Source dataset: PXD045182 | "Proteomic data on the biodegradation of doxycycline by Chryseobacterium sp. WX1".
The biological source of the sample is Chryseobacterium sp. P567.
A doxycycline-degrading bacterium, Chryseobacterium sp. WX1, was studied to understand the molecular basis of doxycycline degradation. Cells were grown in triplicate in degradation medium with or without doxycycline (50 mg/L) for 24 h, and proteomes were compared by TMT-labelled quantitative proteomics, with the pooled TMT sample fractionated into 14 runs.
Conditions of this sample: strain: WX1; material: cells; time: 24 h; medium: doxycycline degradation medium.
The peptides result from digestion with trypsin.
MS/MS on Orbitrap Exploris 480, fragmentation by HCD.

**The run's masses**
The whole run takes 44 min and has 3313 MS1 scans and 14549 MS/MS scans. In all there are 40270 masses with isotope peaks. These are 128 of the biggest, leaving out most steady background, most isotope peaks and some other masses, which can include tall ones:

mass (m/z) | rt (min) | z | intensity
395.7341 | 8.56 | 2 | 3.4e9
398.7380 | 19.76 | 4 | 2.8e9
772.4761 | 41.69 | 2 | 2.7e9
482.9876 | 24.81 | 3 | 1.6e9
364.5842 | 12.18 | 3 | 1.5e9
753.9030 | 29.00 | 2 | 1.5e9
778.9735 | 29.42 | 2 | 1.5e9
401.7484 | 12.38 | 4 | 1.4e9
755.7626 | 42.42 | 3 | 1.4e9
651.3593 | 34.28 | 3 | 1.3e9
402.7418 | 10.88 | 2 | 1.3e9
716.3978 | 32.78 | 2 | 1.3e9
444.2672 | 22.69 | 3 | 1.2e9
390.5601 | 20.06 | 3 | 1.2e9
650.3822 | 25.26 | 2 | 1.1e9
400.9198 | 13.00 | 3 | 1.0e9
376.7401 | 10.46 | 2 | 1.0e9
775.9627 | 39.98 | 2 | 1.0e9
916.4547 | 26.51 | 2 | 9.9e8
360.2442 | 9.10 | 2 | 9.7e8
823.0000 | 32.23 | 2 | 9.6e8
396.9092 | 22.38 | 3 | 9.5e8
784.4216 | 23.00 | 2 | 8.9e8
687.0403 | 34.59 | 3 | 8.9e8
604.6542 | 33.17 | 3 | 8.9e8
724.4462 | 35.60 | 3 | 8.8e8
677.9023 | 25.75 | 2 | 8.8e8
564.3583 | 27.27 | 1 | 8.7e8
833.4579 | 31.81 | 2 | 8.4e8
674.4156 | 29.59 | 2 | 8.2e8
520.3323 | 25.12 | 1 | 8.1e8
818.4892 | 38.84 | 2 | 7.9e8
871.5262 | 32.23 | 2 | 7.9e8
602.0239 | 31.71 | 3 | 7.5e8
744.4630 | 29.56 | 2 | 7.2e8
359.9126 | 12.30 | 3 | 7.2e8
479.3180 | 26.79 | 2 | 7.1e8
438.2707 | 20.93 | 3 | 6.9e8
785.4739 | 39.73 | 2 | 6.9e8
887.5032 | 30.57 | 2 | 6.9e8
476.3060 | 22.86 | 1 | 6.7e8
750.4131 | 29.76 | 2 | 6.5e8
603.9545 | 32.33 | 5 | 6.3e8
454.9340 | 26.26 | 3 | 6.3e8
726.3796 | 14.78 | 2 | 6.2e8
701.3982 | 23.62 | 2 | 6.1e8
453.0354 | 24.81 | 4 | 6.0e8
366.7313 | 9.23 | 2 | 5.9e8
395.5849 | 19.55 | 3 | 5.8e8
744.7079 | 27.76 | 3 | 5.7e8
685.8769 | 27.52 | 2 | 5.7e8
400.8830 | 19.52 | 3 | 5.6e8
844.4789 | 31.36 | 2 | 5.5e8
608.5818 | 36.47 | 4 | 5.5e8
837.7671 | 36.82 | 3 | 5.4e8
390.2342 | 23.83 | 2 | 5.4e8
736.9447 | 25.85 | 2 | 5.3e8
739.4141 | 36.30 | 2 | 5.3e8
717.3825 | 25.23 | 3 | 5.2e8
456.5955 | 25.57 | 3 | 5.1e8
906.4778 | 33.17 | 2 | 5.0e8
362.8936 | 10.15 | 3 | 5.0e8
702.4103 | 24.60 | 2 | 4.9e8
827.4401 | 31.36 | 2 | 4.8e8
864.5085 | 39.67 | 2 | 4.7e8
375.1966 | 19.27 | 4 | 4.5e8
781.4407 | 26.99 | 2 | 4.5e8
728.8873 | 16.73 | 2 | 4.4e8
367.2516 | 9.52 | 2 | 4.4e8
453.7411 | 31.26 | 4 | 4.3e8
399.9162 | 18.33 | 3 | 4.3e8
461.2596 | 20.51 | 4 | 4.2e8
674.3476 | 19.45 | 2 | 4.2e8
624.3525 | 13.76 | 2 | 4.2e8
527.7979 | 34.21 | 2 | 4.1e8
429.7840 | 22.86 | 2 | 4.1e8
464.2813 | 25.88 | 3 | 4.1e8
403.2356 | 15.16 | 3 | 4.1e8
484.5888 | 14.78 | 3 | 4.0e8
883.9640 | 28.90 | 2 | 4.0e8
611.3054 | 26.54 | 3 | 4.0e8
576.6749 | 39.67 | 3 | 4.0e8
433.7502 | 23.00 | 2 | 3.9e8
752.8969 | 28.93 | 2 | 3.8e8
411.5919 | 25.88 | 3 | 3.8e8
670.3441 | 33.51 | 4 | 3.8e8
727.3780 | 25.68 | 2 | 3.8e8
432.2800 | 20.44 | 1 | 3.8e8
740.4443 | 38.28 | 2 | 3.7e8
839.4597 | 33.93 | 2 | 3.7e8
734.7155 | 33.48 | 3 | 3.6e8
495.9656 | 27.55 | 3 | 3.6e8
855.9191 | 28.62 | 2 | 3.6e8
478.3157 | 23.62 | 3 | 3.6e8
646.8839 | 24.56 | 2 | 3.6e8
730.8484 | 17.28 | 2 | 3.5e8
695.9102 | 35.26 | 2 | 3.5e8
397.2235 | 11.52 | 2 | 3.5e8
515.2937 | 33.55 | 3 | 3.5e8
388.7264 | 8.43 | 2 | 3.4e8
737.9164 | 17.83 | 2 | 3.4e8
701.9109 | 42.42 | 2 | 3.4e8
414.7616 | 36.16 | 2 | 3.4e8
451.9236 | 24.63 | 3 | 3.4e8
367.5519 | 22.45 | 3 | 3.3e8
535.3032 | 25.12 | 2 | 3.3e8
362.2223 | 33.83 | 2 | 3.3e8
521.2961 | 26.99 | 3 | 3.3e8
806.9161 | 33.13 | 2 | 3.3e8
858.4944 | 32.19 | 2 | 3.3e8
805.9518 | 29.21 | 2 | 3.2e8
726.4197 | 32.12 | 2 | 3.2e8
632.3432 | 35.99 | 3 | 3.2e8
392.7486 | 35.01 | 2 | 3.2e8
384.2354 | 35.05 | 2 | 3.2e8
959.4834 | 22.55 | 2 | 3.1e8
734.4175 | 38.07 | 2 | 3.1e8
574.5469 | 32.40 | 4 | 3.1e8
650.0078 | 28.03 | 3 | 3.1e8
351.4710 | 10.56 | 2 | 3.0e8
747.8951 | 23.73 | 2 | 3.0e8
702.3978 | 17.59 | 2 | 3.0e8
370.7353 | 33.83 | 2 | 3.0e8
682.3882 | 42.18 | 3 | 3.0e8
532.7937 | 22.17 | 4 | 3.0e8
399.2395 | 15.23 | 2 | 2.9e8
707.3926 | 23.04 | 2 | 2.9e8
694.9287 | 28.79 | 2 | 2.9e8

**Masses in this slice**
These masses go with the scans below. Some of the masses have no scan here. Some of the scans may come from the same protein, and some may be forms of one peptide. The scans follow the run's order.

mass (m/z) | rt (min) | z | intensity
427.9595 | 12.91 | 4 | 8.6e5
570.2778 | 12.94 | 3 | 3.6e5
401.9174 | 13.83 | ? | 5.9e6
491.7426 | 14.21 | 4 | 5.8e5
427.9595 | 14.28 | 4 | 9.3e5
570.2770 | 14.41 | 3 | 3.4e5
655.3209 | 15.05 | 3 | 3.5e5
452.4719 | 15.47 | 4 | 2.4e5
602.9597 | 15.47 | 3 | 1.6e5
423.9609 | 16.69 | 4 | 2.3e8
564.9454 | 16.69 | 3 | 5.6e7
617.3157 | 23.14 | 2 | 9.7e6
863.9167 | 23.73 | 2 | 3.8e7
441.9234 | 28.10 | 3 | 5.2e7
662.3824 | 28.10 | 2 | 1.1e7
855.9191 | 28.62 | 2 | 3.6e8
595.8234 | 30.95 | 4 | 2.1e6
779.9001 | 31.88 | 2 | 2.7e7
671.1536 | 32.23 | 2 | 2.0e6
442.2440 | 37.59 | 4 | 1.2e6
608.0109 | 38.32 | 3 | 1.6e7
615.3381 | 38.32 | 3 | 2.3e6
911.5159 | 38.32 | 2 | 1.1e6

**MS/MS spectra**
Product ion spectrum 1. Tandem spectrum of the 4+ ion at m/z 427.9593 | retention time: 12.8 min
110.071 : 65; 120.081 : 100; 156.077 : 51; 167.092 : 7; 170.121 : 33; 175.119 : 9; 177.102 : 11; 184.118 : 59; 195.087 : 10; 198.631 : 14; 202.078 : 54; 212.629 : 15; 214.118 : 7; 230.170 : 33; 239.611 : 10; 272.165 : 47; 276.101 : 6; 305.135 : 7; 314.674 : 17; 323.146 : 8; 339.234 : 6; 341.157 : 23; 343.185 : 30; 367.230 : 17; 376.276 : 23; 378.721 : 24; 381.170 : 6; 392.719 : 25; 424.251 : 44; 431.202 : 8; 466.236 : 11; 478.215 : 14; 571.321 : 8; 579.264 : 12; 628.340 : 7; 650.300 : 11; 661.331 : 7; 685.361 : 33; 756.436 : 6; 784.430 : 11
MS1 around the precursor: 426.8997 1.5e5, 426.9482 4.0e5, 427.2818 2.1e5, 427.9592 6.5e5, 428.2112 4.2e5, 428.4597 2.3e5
Best candidate: [+229.1629]-HGFGGVM[+15.9949]QATHGQH
How sure: near certain, 99%
Peak identities: y1 at 156.08, y3 at 341.16, y4 at 478.22, y4 2+ at 239.61, y5 at 579.26, y6 at 650.30, b1 at 367.23, b1 2+ at 184.12, b2 at 424.25, b2 2+ at 212.63, b3 at 571.32, b4 at 628.34, b4 2+ at 314.67, b5 at 685.36, b5 2+ at 343.19, b6 at 784.43, b6 2+ at 392.72, b7 2+ at 466.24, y3-H2O at 323.15, y7-NH3 2+ at 381.17, a1 at 339.23, a6 at 756.44, int(HG-CO) at 167.09, int(HG) at 195.09, int(GGV) at 214.12, int(M[+15.9949]Q) at 276.10, imm(H) at 110.07, imm(F) at 120.08, cleaved tag at 230.17

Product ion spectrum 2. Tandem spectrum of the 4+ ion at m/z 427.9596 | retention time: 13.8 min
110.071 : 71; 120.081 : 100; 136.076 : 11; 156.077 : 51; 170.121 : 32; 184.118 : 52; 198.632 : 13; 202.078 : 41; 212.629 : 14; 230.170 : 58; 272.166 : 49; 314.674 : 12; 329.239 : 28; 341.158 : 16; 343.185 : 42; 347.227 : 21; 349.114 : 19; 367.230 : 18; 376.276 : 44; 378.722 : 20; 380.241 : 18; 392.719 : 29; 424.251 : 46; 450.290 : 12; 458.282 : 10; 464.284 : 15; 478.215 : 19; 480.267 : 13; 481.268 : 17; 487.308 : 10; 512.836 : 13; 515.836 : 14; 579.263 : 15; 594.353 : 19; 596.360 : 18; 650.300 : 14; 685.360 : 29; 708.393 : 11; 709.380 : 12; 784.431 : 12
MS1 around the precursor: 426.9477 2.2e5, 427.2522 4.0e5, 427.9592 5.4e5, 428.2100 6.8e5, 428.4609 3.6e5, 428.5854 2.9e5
Same precursor as scan 1. Shared peaks include that scan's b5 2+, b6, b6 2+, y1, y3, y4, y5 and y6.
Best candidate: [+229.1629]-HGFGGVM[+15.9949]QATHGQH
How sure: near certain, 99%
Peak identities: y1 at 156.08, y3 at 341.16, y4 at 478.22, y5 at 579.26, y6 at 650.30, b1 at 367.23, b1 2+ at 184.12, b2 at 424.25, b2 2+ at 212.63, b4 2+ at 314.67, b5 at 685.36, b5 2+ at 343.19, b6 at 784.43, b6 2+ at 392.72, imm(H) at 110.07, imm(F) at 120.08, cleaved tag at 230.17

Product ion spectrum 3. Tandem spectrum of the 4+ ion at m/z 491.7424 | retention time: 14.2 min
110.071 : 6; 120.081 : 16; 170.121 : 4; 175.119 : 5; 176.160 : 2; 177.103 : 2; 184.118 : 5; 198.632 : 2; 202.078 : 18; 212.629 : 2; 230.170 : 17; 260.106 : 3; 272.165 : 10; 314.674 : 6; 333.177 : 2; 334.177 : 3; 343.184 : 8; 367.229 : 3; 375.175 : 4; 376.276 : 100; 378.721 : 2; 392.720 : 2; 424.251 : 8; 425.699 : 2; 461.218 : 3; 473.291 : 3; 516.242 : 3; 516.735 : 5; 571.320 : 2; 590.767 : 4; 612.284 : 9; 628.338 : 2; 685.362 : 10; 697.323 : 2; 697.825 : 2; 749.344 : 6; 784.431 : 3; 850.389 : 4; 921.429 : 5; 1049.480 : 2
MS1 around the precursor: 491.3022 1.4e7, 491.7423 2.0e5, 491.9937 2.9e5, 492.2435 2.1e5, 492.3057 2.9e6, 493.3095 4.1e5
Against scan 2, the neutral mass is about 255.13 Da heavier. The peaks in common include scan 2's b1 2+, b2, b2 2+, b4 2+, b5, b5 2+, b6 and b6 2+.
Best candidate: [+229.1629]-HGFGGVMQATHGQHN[+0.9840]R
How sure: likely, 70%
Other contenders: [+229.1629]-HGFGGVMQATHGQ[+0.9840]HNR (long shot, 25%)
Too few site-determining ions to place the modification firmly.
Peak identities, assuming the first: y1 at 175.12, y5 at 612.28, y6 at 749.34, y6 2+ at 375.18, y7 at 850.39, y7 2+ at 425.70, y8 at 921.43, y8 2+ at 461.22, y9 at 1049.48, y10 2+ at 590.77, y13 2+ at 697.32, b1 at 367.23, b1 2+ at 184.12, b2 at 424.25, b2 2+ at 212.63, b3 at 571.32, b4 at 628.34, b4 2+ at 314.67, b5 at 685.36, b5 2+ at 343.18, b6 at 784.43, b6 2+ at 392.72, y9-H2O 2+ at 516.24, y9-NH3 2+ at 516.74, b5-H2O 2+ at 334.18, int(MQ) at 260.11, imm(H) at 110.07, imm(F) at 120.08, cleaved tag at 230.17, y13 2+ isotope at 697.83

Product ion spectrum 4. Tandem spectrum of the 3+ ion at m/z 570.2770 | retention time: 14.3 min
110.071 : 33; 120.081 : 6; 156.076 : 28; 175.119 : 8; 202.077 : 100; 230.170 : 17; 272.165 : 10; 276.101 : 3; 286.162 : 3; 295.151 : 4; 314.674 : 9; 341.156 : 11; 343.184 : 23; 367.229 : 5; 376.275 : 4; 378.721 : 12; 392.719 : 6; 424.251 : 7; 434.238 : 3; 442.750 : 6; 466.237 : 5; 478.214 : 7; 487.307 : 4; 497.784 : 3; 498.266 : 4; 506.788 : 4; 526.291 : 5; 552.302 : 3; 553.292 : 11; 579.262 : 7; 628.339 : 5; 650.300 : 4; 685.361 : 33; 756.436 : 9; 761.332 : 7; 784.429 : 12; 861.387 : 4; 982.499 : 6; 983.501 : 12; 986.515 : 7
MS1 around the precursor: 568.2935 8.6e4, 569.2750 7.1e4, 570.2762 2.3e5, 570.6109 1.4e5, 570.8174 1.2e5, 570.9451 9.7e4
The same neutral mass as scan 2, in a different charge state. The peaks in common include that scan's b5 2+, b6, b6 2+, y1, y3, y4, y5 and y6.
Best candidate: [+229.1629]-HGFGGVM[+15.9949]QATHGQH
How sure: near certain, 99%
Peak identities: y1 at 156.08, y3 at 341.16, y4 at 478.21, y5 at 579.26, y6 at 650.30, b1 at 367.23, b2 at 424.25, b3 2+ at 286.16, b4 at 628.34, b4 2+ at 314.67, b5 at 685.36, b5 2+ at 343.18, b6 at 784.43, b6 2+ at 392.72, b7 2+ at 466.24, y7-NH3 at 761.33, a6 at 756.44, int(M[+15.9949]Q) at 276.10, imm(H) at 110.07, imm(F) at 120.08, cleaved tag at 230.17

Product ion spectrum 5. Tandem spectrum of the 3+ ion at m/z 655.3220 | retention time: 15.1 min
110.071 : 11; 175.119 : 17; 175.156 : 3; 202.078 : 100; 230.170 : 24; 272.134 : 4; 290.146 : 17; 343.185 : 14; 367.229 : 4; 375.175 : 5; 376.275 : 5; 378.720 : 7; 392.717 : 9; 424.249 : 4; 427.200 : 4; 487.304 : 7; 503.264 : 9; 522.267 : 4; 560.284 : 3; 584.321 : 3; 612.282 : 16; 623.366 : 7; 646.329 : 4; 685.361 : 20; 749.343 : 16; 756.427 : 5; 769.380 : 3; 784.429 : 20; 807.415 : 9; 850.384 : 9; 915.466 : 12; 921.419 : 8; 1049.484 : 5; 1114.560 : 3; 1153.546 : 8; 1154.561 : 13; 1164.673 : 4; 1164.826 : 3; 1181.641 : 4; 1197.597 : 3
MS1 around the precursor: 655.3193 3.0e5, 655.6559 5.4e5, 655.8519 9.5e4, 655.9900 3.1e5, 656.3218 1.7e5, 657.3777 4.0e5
Compared with scan 2, this peptide measures about 255.13 Da heavier. The peaks in common include scan 2's b1, b2, b5, b5 2+, b6 and b6 2+.
Best candidate: [+229.1629]-HGFGGVMQATHGQHN[+0.9840]R
How sure: near certain, 98%
Peak identities: y1 at 175.12, y2 at 290.15, y3 at 427.20, y5 at 612.28, y6 at 749.34, y6 2+ at 375.18, y7 at 850.38, y8 at 921.42, y9 at 1049.48, b1 at 367.23, b2 at 424.25, b5 at 685.36, b5 2+ at 343.19, b6 at 784.43, b6 2+ at 392.72, b7 at 915.47, b8 2+ at 522.27, b9 at 1114.56, b13 2+ at 769.38, y2-H2O at 272.13, b10-H2O at 1197.60, imm(H) at 110.07, cleaved tag at 230.17

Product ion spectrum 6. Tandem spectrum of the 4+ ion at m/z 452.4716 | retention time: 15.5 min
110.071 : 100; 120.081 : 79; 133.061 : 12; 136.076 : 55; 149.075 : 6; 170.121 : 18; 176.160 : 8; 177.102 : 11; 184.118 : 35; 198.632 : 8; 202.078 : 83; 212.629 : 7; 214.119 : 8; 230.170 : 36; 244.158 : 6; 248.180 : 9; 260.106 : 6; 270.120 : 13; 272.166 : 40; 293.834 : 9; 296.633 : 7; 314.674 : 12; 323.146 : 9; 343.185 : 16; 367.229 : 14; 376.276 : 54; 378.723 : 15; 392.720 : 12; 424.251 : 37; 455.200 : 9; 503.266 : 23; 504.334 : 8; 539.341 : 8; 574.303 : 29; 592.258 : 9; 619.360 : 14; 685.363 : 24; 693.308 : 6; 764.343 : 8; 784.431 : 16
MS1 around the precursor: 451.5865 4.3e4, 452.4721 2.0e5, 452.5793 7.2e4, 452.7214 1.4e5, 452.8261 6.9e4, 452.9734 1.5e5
Relative to scan 2, this peptide measures about 98.05 Da heavier. The peaks in common include scan 2's b1 2+, b2, b2 2+, b4 2+, b5, b5 2+, b6 and b6 2+.
Best candidate: [+229.1629]-HGFGGVMQATHGQHN
How sure: near certain, 99%
Peak identities: y1 at 133.06, y2 at 270.12, y4 at 455.20, y5 at 592.26, y5 2+ at 296.63, y6 at 693.31, y7 at 764.34, b1 at 367.23, b1 2+ at 184.12, b2 at 424.25, b2 2+ at 212.63, b4 2+ at 314.67, b5 at 685.36, b5 2+ at 343.19, b6 at 784.43, b6 2+ at 392.72, int(GGV) at 214.12, int(MQ) at 260.11, int(HGQ) at 323.15, imm(H) at 110.07, imm(F) at 120.08, cleaved tag at 230.17

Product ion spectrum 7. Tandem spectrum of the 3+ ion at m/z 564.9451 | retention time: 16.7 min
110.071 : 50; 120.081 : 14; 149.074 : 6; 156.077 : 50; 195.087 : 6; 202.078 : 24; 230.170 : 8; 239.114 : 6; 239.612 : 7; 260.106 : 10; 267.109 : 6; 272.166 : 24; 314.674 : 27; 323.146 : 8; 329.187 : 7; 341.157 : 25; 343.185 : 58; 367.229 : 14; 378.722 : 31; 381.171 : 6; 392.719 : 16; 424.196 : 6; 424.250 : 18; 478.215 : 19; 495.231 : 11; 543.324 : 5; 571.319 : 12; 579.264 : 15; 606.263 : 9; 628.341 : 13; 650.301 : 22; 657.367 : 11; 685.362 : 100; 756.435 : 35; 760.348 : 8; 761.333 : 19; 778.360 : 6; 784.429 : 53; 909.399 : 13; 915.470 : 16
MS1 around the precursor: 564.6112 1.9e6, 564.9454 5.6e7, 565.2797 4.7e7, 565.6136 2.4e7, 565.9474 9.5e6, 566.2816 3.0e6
Relative to scan 1, the neutral mass is about 15.99 Da lighter. Recurring here: scan 1's b6, b6 2+, y1, y3, y4, y4 2+, y5 and y6.
Best candidate: [+229.1629]-HGFGGVMQATHGQH
How sure: near certain, 99%
Peak identities: y1 at 156.08, y3 at 341.16, y4 at 478.22, y4 2+ at 239.61, y5 at 579.26, y6 at 650.30, y7 at 778.36, y8 at 909.40, b1 at 367.23, b2 at 424.25, b3 at 571.32, b4 at 628.34, b4 2+ at 314.67, b5 at 685.36, b5 2+ at 343.19, b6 at 784.43, b6 2+ at 392.72, b7 at 915.47, y2-NH3 at 267.11, y3-H2O at 323.15, y7-H2O at 760.35, y7-NH3 at 761.33, y7-NH3 2+ at 381.17, a3 at 543.32, a5 at 657.37, a6 at 756.44, int(HG) at 195.09, int(TH) at 239.11, int(MQ) at 260.11, int(THGQ) at 424.20, imm(H) at 110.07, imm(F) at 120.08, cleaved tag at 230.17

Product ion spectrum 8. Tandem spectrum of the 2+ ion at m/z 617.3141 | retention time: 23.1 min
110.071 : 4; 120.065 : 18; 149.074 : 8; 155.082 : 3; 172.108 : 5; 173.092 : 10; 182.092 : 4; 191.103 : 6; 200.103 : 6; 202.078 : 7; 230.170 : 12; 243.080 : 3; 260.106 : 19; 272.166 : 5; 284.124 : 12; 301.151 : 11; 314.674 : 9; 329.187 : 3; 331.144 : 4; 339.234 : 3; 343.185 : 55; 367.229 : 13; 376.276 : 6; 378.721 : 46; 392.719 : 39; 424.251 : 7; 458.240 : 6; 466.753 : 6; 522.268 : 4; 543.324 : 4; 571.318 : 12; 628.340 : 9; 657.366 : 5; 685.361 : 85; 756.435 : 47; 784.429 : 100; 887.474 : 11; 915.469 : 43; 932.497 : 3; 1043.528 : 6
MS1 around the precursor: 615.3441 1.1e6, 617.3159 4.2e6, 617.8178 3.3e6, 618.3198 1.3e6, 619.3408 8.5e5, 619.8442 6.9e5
Relative to scan 7, this peptide measures about 459.20 Da lighter. The peaks in common include that scan's b2, b3, b4, b5, b5 2+, b6, b6 2+ and b7. Shifted by that mass: scan 7's y5 to 120.07 (y1 here), y6 to 191.10 (y2 here).
Best candidate: [+229.1629]-HGFGGVMQAT
How sure: near certain, 99%
Peak identities: y1 at 120.07, y2 at 191.10, b1 at 367.23, b2 at 424.25, b3 at 571.32, b4 at 628.34, b5 at 685.36, b5 2+ at 343.19, b6 at 784.43, b6 2+ at 392.72, b7 at 915.47, b7 2+ at 458.24, b8 at 1043.53, b8 2+ at 522.27, y2-H2O at 173.09, y3-H2O at 301.15, a1 at 339.23, a3 at 543.32, a5 at 657.37, a6 at 756.44, a7 at 887.47, int(QA-CO) at 172.11, int(QA) at 200.10, int(MQ) at 260.11, int(MQA) at 331.14, imm(H) at 110.07, cleaved tag at 230.17

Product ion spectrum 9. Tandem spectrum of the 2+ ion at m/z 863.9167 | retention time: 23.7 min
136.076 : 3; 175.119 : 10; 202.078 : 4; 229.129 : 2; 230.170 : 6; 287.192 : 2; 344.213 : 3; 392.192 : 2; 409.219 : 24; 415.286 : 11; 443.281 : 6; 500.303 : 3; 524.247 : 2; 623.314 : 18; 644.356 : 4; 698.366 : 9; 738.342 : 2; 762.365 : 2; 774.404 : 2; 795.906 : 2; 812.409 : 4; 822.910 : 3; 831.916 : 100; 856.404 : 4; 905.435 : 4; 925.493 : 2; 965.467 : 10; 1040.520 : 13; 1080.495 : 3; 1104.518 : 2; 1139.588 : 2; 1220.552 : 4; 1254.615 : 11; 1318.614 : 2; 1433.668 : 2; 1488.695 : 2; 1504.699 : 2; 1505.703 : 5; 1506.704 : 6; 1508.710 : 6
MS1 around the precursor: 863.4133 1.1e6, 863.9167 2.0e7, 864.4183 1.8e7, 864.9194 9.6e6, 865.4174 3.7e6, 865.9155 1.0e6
Best candidate: [+229.1629]-GGVGM[+15.9949]DNIDVDYAR
How sure: near certain, 99%
Peak identities: y1 at 175.12, y3 at 409.22, y4 at 524.25, y5 at 623.31, y6 at 738.34, y8 at 965.47, y9 at 1080.50, b1 at 287.19, b2 at 344.21, b3 at 443.28, b4 at 500.30, b6 at 762.37, b9 at 1104.52, b11 at 1318.61, y2-NH3 at 229.13, y3-NH3 at 392.19, y11-CH4SO at 1220.55, b6-CH4SO at 698.37, b7-CH4SO at 812.41, b8-CH4SO at 925.49, b9-CH4SO at 1040.52, b10-CH4SO at 1139.59, b11-CH4SO at 1254.62, a3 at 415.29, precursor-CH4SO 2+ at 831.92, imm(Y) at 136.08, cleaved tag at 230.17

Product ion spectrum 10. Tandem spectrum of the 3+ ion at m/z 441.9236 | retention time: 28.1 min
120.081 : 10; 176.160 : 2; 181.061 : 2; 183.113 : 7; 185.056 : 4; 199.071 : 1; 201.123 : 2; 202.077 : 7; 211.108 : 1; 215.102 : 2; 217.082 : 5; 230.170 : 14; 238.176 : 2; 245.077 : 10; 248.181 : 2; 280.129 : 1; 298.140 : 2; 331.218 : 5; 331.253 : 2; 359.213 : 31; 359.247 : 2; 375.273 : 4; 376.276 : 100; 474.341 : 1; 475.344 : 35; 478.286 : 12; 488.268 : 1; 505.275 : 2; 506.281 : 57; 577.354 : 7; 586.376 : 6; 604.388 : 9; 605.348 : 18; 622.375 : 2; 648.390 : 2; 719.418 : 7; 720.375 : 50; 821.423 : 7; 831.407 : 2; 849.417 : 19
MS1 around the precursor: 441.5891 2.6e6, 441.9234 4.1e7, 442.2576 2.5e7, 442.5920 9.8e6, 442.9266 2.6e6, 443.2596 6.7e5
Best candidate: [+229.1629]-EFVDEVK[+229.1629]
How sure: very likely, 95%
Peak identities: y1 at 376.28, y2 at 475.34, y2 2+ at 238.18, y3 at 604.39, y4 at 719.42, b1 at 359.21, b2 at 506.28, b3 at 605.35, b4 at 720.38, b5 at 849.42, y1-NH3 at 359.25, y3-H2O at 586.38, b2-H2O at 488.27, b5-H2O at 831.41, a1 at 331.22, a2 at 478.29, a3 at 577.35, a5 at 821.42, int(VD) at 215.10, int(DE-CO) at 217.08, int(DE) at 245.08, imm(F) at 120.08, cleaved tag at 230.17

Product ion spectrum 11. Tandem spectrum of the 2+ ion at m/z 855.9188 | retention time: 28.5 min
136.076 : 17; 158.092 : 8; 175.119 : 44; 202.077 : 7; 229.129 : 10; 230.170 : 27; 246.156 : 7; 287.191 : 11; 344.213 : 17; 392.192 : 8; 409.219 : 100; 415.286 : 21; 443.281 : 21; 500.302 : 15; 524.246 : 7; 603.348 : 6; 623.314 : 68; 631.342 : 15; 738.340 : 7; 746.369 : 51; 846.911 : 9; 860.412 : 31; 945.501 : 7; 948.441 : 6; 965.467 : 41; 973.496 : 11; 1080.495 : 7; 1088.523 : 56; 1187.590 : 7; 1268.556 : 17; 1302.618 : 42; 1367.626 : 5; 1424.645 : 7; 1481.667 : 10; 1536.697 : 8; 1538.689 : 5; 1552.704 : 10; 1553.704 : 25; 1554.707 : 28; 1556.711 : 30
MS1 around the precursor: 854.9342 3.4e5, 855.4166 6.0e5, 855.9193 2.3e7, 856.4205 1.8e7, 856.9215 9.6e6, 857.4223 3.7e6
Against scan 9, this peptide measures about 16.00 Da lighter. Recurring here: scan 9's b4, y1, y3, y4, y5, y6, y8 and y9. Moved by the same mass: that scan's b6 to 746.37, b9 to 1088.52, b11 to 1302.62.
Best candidate: [+229.1629]-GGVGMDNIDVDYAR
How sure: near certain, 99%
Peak identities: y1 at 175.12, y2 at 246.16, y3 at 409.22, y4 at 524.25, y5 at 623.31, y6 at 738.34, y8 at 965.47, y9 at 1080.50, y11 at 1268.56, y12 at 1367.63, y13 at 1424.65, b1 at 287.19, b2 at 344.21, b3 at 443.28, b4 at 500.30, b5 at 631.34, b6 at 746.37, b7 at 860.41, b8 at 973.50, b9 at 1088.52, b10 at 1187.59, b11 at 1302.62, y1-NH3 at 158.09, y2-NH3 at 229.13, y3-NH3 at 392.19, y8-NH3 at 948.44, a3 at 415.29, a5 at 603.35, a8 at 945.50, precursor-H2O 2+ at 846.91, imm(Y) at 136.08, cleaved tag at 230.17

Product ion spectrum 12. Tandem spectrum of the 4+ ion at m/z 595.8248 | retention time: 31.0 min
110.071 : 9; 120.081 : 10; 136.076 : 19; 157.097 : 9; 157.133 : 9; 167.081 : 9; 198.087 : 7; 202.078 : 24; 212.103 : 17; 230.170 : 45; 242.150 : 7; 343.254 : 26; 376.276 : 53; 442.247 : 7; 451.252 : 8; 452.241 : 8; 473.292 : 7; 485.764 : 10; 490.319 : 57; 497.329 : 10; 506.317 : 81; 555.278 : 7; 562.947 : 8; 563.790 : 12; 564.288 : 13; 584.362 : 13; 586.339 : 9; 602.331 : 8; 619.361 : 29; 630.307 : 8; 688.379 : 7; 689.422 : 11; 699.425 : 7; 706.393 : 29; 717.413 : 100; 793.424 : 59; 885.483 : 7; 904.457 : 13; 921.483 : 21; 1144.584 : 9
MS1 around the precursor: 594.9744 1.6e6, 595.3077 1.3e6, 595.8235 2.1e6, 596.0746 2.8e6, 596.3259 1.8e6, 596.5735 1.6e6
Best candidate: [+229.1629]-IYPNPSSSSIAIQSSENK[+229.1629]
How sure: near certain, 99%
Peak identities: y1 at 376.28, y2 at 490.32, y3 at 619.36, y4 at 706.39, y5 at 793.42, y6 at 921.48, b1 at 343.25, b2 at 506.32, b4 at 717.41, y2-NH3 at 473.29, y3-NH3 at 602.33, y4-H2O at 688.38, y6-NH3 at 904.46, y6-H2O 2+ at 452.24, b9-H2O at 1144.58, a4 at 689.42, int(PN) at 212.10, int(IQ) at 242.15, imm(Y) at 136.08, cleaved tag at 230.17

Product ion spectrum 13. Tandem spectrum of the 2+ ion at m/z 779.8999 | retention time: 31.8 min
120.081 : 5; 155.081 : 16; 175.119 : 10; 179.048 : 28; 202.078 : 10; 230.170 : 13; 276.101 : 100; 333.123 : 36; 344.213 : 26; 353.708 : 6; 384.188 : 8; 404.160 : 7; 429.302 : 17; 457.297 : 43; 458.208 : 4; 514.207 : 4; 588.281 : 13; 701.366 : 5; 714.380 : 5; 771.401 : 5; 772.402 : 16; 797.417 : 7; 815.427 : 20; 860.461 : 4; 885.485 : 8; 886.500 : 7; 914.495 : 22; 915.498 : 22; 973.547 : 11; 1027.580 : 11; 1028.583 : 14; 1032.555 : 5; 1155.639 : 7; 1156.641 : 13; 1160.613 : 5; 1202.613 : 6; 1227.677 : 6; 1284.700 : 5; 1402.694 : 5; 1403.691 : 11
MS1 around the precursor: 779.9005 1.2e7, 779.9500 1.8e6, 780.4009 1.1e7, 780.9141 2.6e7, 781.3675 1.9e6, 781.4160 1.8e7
Best candidate: [+229.1629]-NIPC[+57.0215]TVIQAGPC[+57.0215]
How sure: near certain, 99%
Peak identities: y1 at 179.05, y2 at 276.10, y3 at 333.12, y4 at 404.16, b1 at 344.21, b2 at 457.30, b4 at 714.38, b5 at 815.43, b6 at 914.50, b7 at 1027.58, b8 at 1155.64, b5-H2O at 797.42, a2 at 429.30, a6 at 886.50, int(GP) at 155.08, int(PC[+57.0215]TV) at 458.21, cleaved tag at 230.17, b6 isotope at 915.50, b7 isotope at 1028.58

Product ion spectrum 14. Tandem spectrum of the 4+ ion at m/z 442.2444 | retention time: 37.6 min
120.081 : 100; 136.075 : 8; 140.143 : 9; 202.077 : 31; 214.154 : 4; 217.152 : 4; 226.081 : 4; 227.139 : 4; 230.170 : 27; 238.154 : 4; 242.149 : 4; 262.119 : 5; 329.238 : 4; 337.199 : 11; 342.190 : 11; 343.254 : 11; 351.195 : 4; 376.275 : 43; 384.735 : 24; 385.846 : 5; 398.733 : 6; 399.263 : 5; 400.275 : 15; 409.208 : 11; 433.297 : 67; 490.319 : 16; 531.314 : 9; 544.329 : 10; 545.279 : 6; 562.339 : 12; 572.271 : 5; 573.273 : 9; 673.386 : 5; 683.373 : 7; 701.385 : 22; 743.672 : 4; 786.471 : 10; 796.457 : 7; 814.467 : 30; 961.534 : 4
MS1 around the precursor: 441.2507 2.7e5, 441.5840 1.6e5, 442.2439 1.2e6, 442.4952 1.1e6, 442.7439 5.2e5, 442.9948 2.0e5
Best candidate: [+229.1629]-IGMT[-18.0106]SLFNEEGK[+229.1629]
How sure: toss-up, 50%
Other contenders: [+229.1629]-IGMTS[-18.0106]LFNEEGK[+229.1629] (toss-up, 40%)
Too few site-determining ions to place the modification firmly.
Peak identities, assuming the first: y1 at 376.28, y2 at 433.30, y2 2+ at 217.15, y3 at 562.34, b1 at 343.25, b2 at 400.28, b3 at 531.31, b5 at 701.39, b6 at 814.47, b7 at 961.53, y3-H2O at 544.33, b5-H2O at 683.37, b6-H2O at 796.46, a5 at 673.39, a6 at 786.47, int(FN) at 262.12, imm(F) at 120.08, cleaved tag at 230.17

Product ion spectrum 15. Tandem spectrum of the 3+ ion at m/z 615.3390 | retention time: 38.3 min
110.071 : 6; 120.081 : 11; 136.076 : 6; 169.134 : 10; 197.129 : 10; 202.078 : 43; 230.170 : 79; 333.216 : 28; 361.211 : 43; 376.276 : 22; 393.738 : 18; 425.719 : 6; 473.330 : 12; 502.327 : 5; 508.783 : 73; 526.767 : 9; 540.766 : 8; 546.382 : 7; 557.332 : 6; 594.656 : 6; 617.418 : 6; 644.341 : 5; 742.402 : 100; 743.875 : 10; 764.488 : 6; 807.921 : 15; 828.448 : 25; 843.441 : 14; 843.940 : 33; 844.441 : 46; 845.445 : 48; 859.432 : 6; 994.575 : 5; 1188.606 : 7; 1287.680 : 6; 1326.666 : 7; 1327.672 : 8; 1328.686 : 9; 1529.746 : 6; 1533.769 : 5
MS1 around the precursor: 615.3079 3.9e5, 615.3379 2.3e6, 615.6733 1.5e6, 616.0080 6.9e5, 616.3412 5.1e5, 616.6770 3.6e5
Best candidate: [+229.1629]-MPVVGDTEFAGLK[+229.1629] + a sodium ion in place of a proton (+21.982 Da) (site open)
How sure: very likely, 90%
Peak identities: y1 at 376.28, y3 at 546.38, y4 at 617.42, y5 at 764.49, y7 2+ at 508.78, y9 at 1188.61, y10 at 1287.68, y10 2+ at 644.34, y12 2+ at 742.40, b1 at 361.21, b3 at 557.33, b6 at 828.45, a1 at 333.22, int(PV-CO) at 169.13, int(PV) at 197.13, imm(F) at 120.08, cleaved tag at 230.17

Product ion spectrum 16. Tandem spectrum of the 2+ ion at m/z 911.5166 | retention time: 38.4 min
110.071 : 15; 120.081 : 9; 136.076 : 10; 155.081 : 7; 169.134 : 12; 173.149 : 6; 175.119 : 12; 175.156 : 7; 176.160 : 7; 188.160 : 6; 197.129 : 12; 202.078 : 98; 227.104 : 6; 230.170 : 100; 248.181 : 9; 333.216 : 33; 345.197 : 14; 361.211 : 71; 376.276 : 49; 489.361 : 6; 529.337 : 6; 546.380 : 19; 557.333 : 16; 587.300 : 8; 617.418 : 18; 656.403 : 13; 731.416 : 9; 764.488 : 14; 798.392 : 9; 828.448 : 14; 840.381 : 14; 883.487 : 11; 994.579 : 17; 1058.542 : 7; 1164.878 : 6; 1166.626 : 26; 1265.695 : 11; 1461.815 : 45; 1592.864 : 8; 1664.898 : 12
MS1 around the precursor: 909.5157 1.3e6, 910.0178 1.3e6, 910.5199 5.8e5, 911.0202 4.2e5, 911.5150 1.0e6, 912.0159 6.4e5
Compared with scan 15, the neutral mass is about 21.98 Da lighter. Shared peaks include that scan's b1, b3, b6, y1, y3, y4 and y5. Moved by the same mass, divided by the ion's charge: that scan's y9 to 1166.63, y10 to 1265.70, y12 2+ to 731.42.
Best candidate: [+229.1629]-MPVVGDTEFAGLK[+229.1629]
How sure: near certain, 99%
Peak identities: y1 at 376.28, y2 at 489.36, y3 at 546.38, y4 at 617.42, y5 at 764.49, y7 at 994.58, y9 at 1166.63, y10 at 1265.70, y12 at 1461.82, y12 2+ at 731.42, b1 at 361.21, b3 at 557.33, b4 at 656.40, b6 at 828.45, b8 at 1058.54, a1 at 333.22, a3 at 529.34, int(PV-CO) at 169.13, int(PV) at 197.13, imm(F) at 120.08, cleaved tag at 230.17

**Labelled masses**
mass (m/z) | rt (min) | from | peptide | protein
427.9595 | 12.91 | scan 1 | [+229.1629]-HGFGGVM[+15.9949]QATHGQH | rplC
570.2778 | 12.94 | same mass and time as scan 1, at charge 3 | [+229.1629]-HGFGGVM[+15.9949]QATHGQH | rplC
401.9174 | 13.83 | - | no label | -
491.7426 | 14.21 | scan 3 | [+229.1629]-HGFGGVMQATHGQHN[+0.9840]R (site uncertain) | rplC
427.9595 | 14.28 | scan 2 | [+229.1629]-HGFGGVM[+15.9949]QATHGQH | rplC
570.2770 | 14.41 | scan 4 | [+229.1629]-HGFGGVM[+15.9949]QATHGQH | rplC
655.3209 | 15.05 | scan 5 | [+229.1629]-HGFGGVMQATHGQHN[+0.9840]R | rplC
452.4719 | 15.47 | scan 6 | [+229.1629]-HGFGGVMQATHGQHN | rplC
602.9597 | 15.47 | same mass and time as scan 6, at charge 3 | [+229.1629]-HGFGGVMQATHGQHN | rplC
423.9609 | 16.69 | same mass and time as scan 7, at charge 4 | [+229.1629]-HGFGGVMQATHGQH | rplC
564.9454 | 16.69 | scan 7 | [+229.1629]-HGFGGVMQATHGQH | rplC
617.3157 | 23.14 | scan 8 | [+229.1629]-HGFGGVMQAT | rplC
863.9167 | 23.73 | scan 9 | [+229.1629]-GGVGM[+15.9949]DNIDVDYAR | 3-phosphoglycerate dehydrogenase (A0A411DM41)
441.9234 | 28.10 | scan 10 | [+229.1629]-EFVDEVK[+229.1629] | rplC
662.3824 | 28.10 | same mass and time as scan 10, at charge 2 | [+229.1629]-EFVDEVK[+229.1629] | rplC
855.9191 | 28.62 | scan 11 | [+229.1629]-GGVGMDNIDVDYAR | 3-phosphoglycerate dehydrogenase (A0A411DM41)
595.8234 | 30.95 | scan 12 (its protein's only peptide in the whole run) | [+229.1629]-IYPNPSSSSIAIQSSENK[+229.1629] | T9SS type A sorting domain-containing protein (A0A411DSR9) (rests on one peptide)
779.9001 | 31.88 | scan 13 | [+229.1629]-NIPC[+57.0215]TVIQAGPC[+57.0215] | rplC
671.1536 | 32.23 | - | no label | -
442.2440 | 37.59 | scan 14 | [+229.1629]-IGMT[-18.0106]SLFNEEGK[+229.1629] (site uncertain) | rplC
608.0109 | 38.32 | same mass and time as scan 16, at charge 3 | [+229.1629]-MPVVGDTEFAGLK[+229.1629] | 3-phosphoglycerate dehydrogenase (A0A411DM41)
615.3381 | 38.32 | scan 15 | [+229.1629]-MPVVGDTEFAGLK[+229.1629] with a sodium ion in place of a proton (+21.982 Da); the site is not settled | 3-phosphoglycerate dehydrogenase (A0A411DM41)
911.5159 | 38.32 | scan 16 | [+229.1629]-MPVVGDTEFAGLK[+229.1629] | 3-phosphoglycerate dehydrogenase (A0A411DM41)

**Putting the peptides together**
- Scans 1, 2, 3, 4, 5, 6, 7, 8, 10, 13 and 14: 7 peptides of Large ribosomal subunit protein uL3 (rplC, A0A411DNP4, Chryseobacterium indologenes). These scans cover residues 9-32, 85-91 and 125-140 of its 208 residues.
- Scans 9, 11, 15 and 16: 2 peptides of 3-phosphoglycerate dehydrogenase (EU348_09225, A0A411DM41, Chryseobacterium indologenes). These scans cover residues 71-84 and 123-135 of its 319 residues.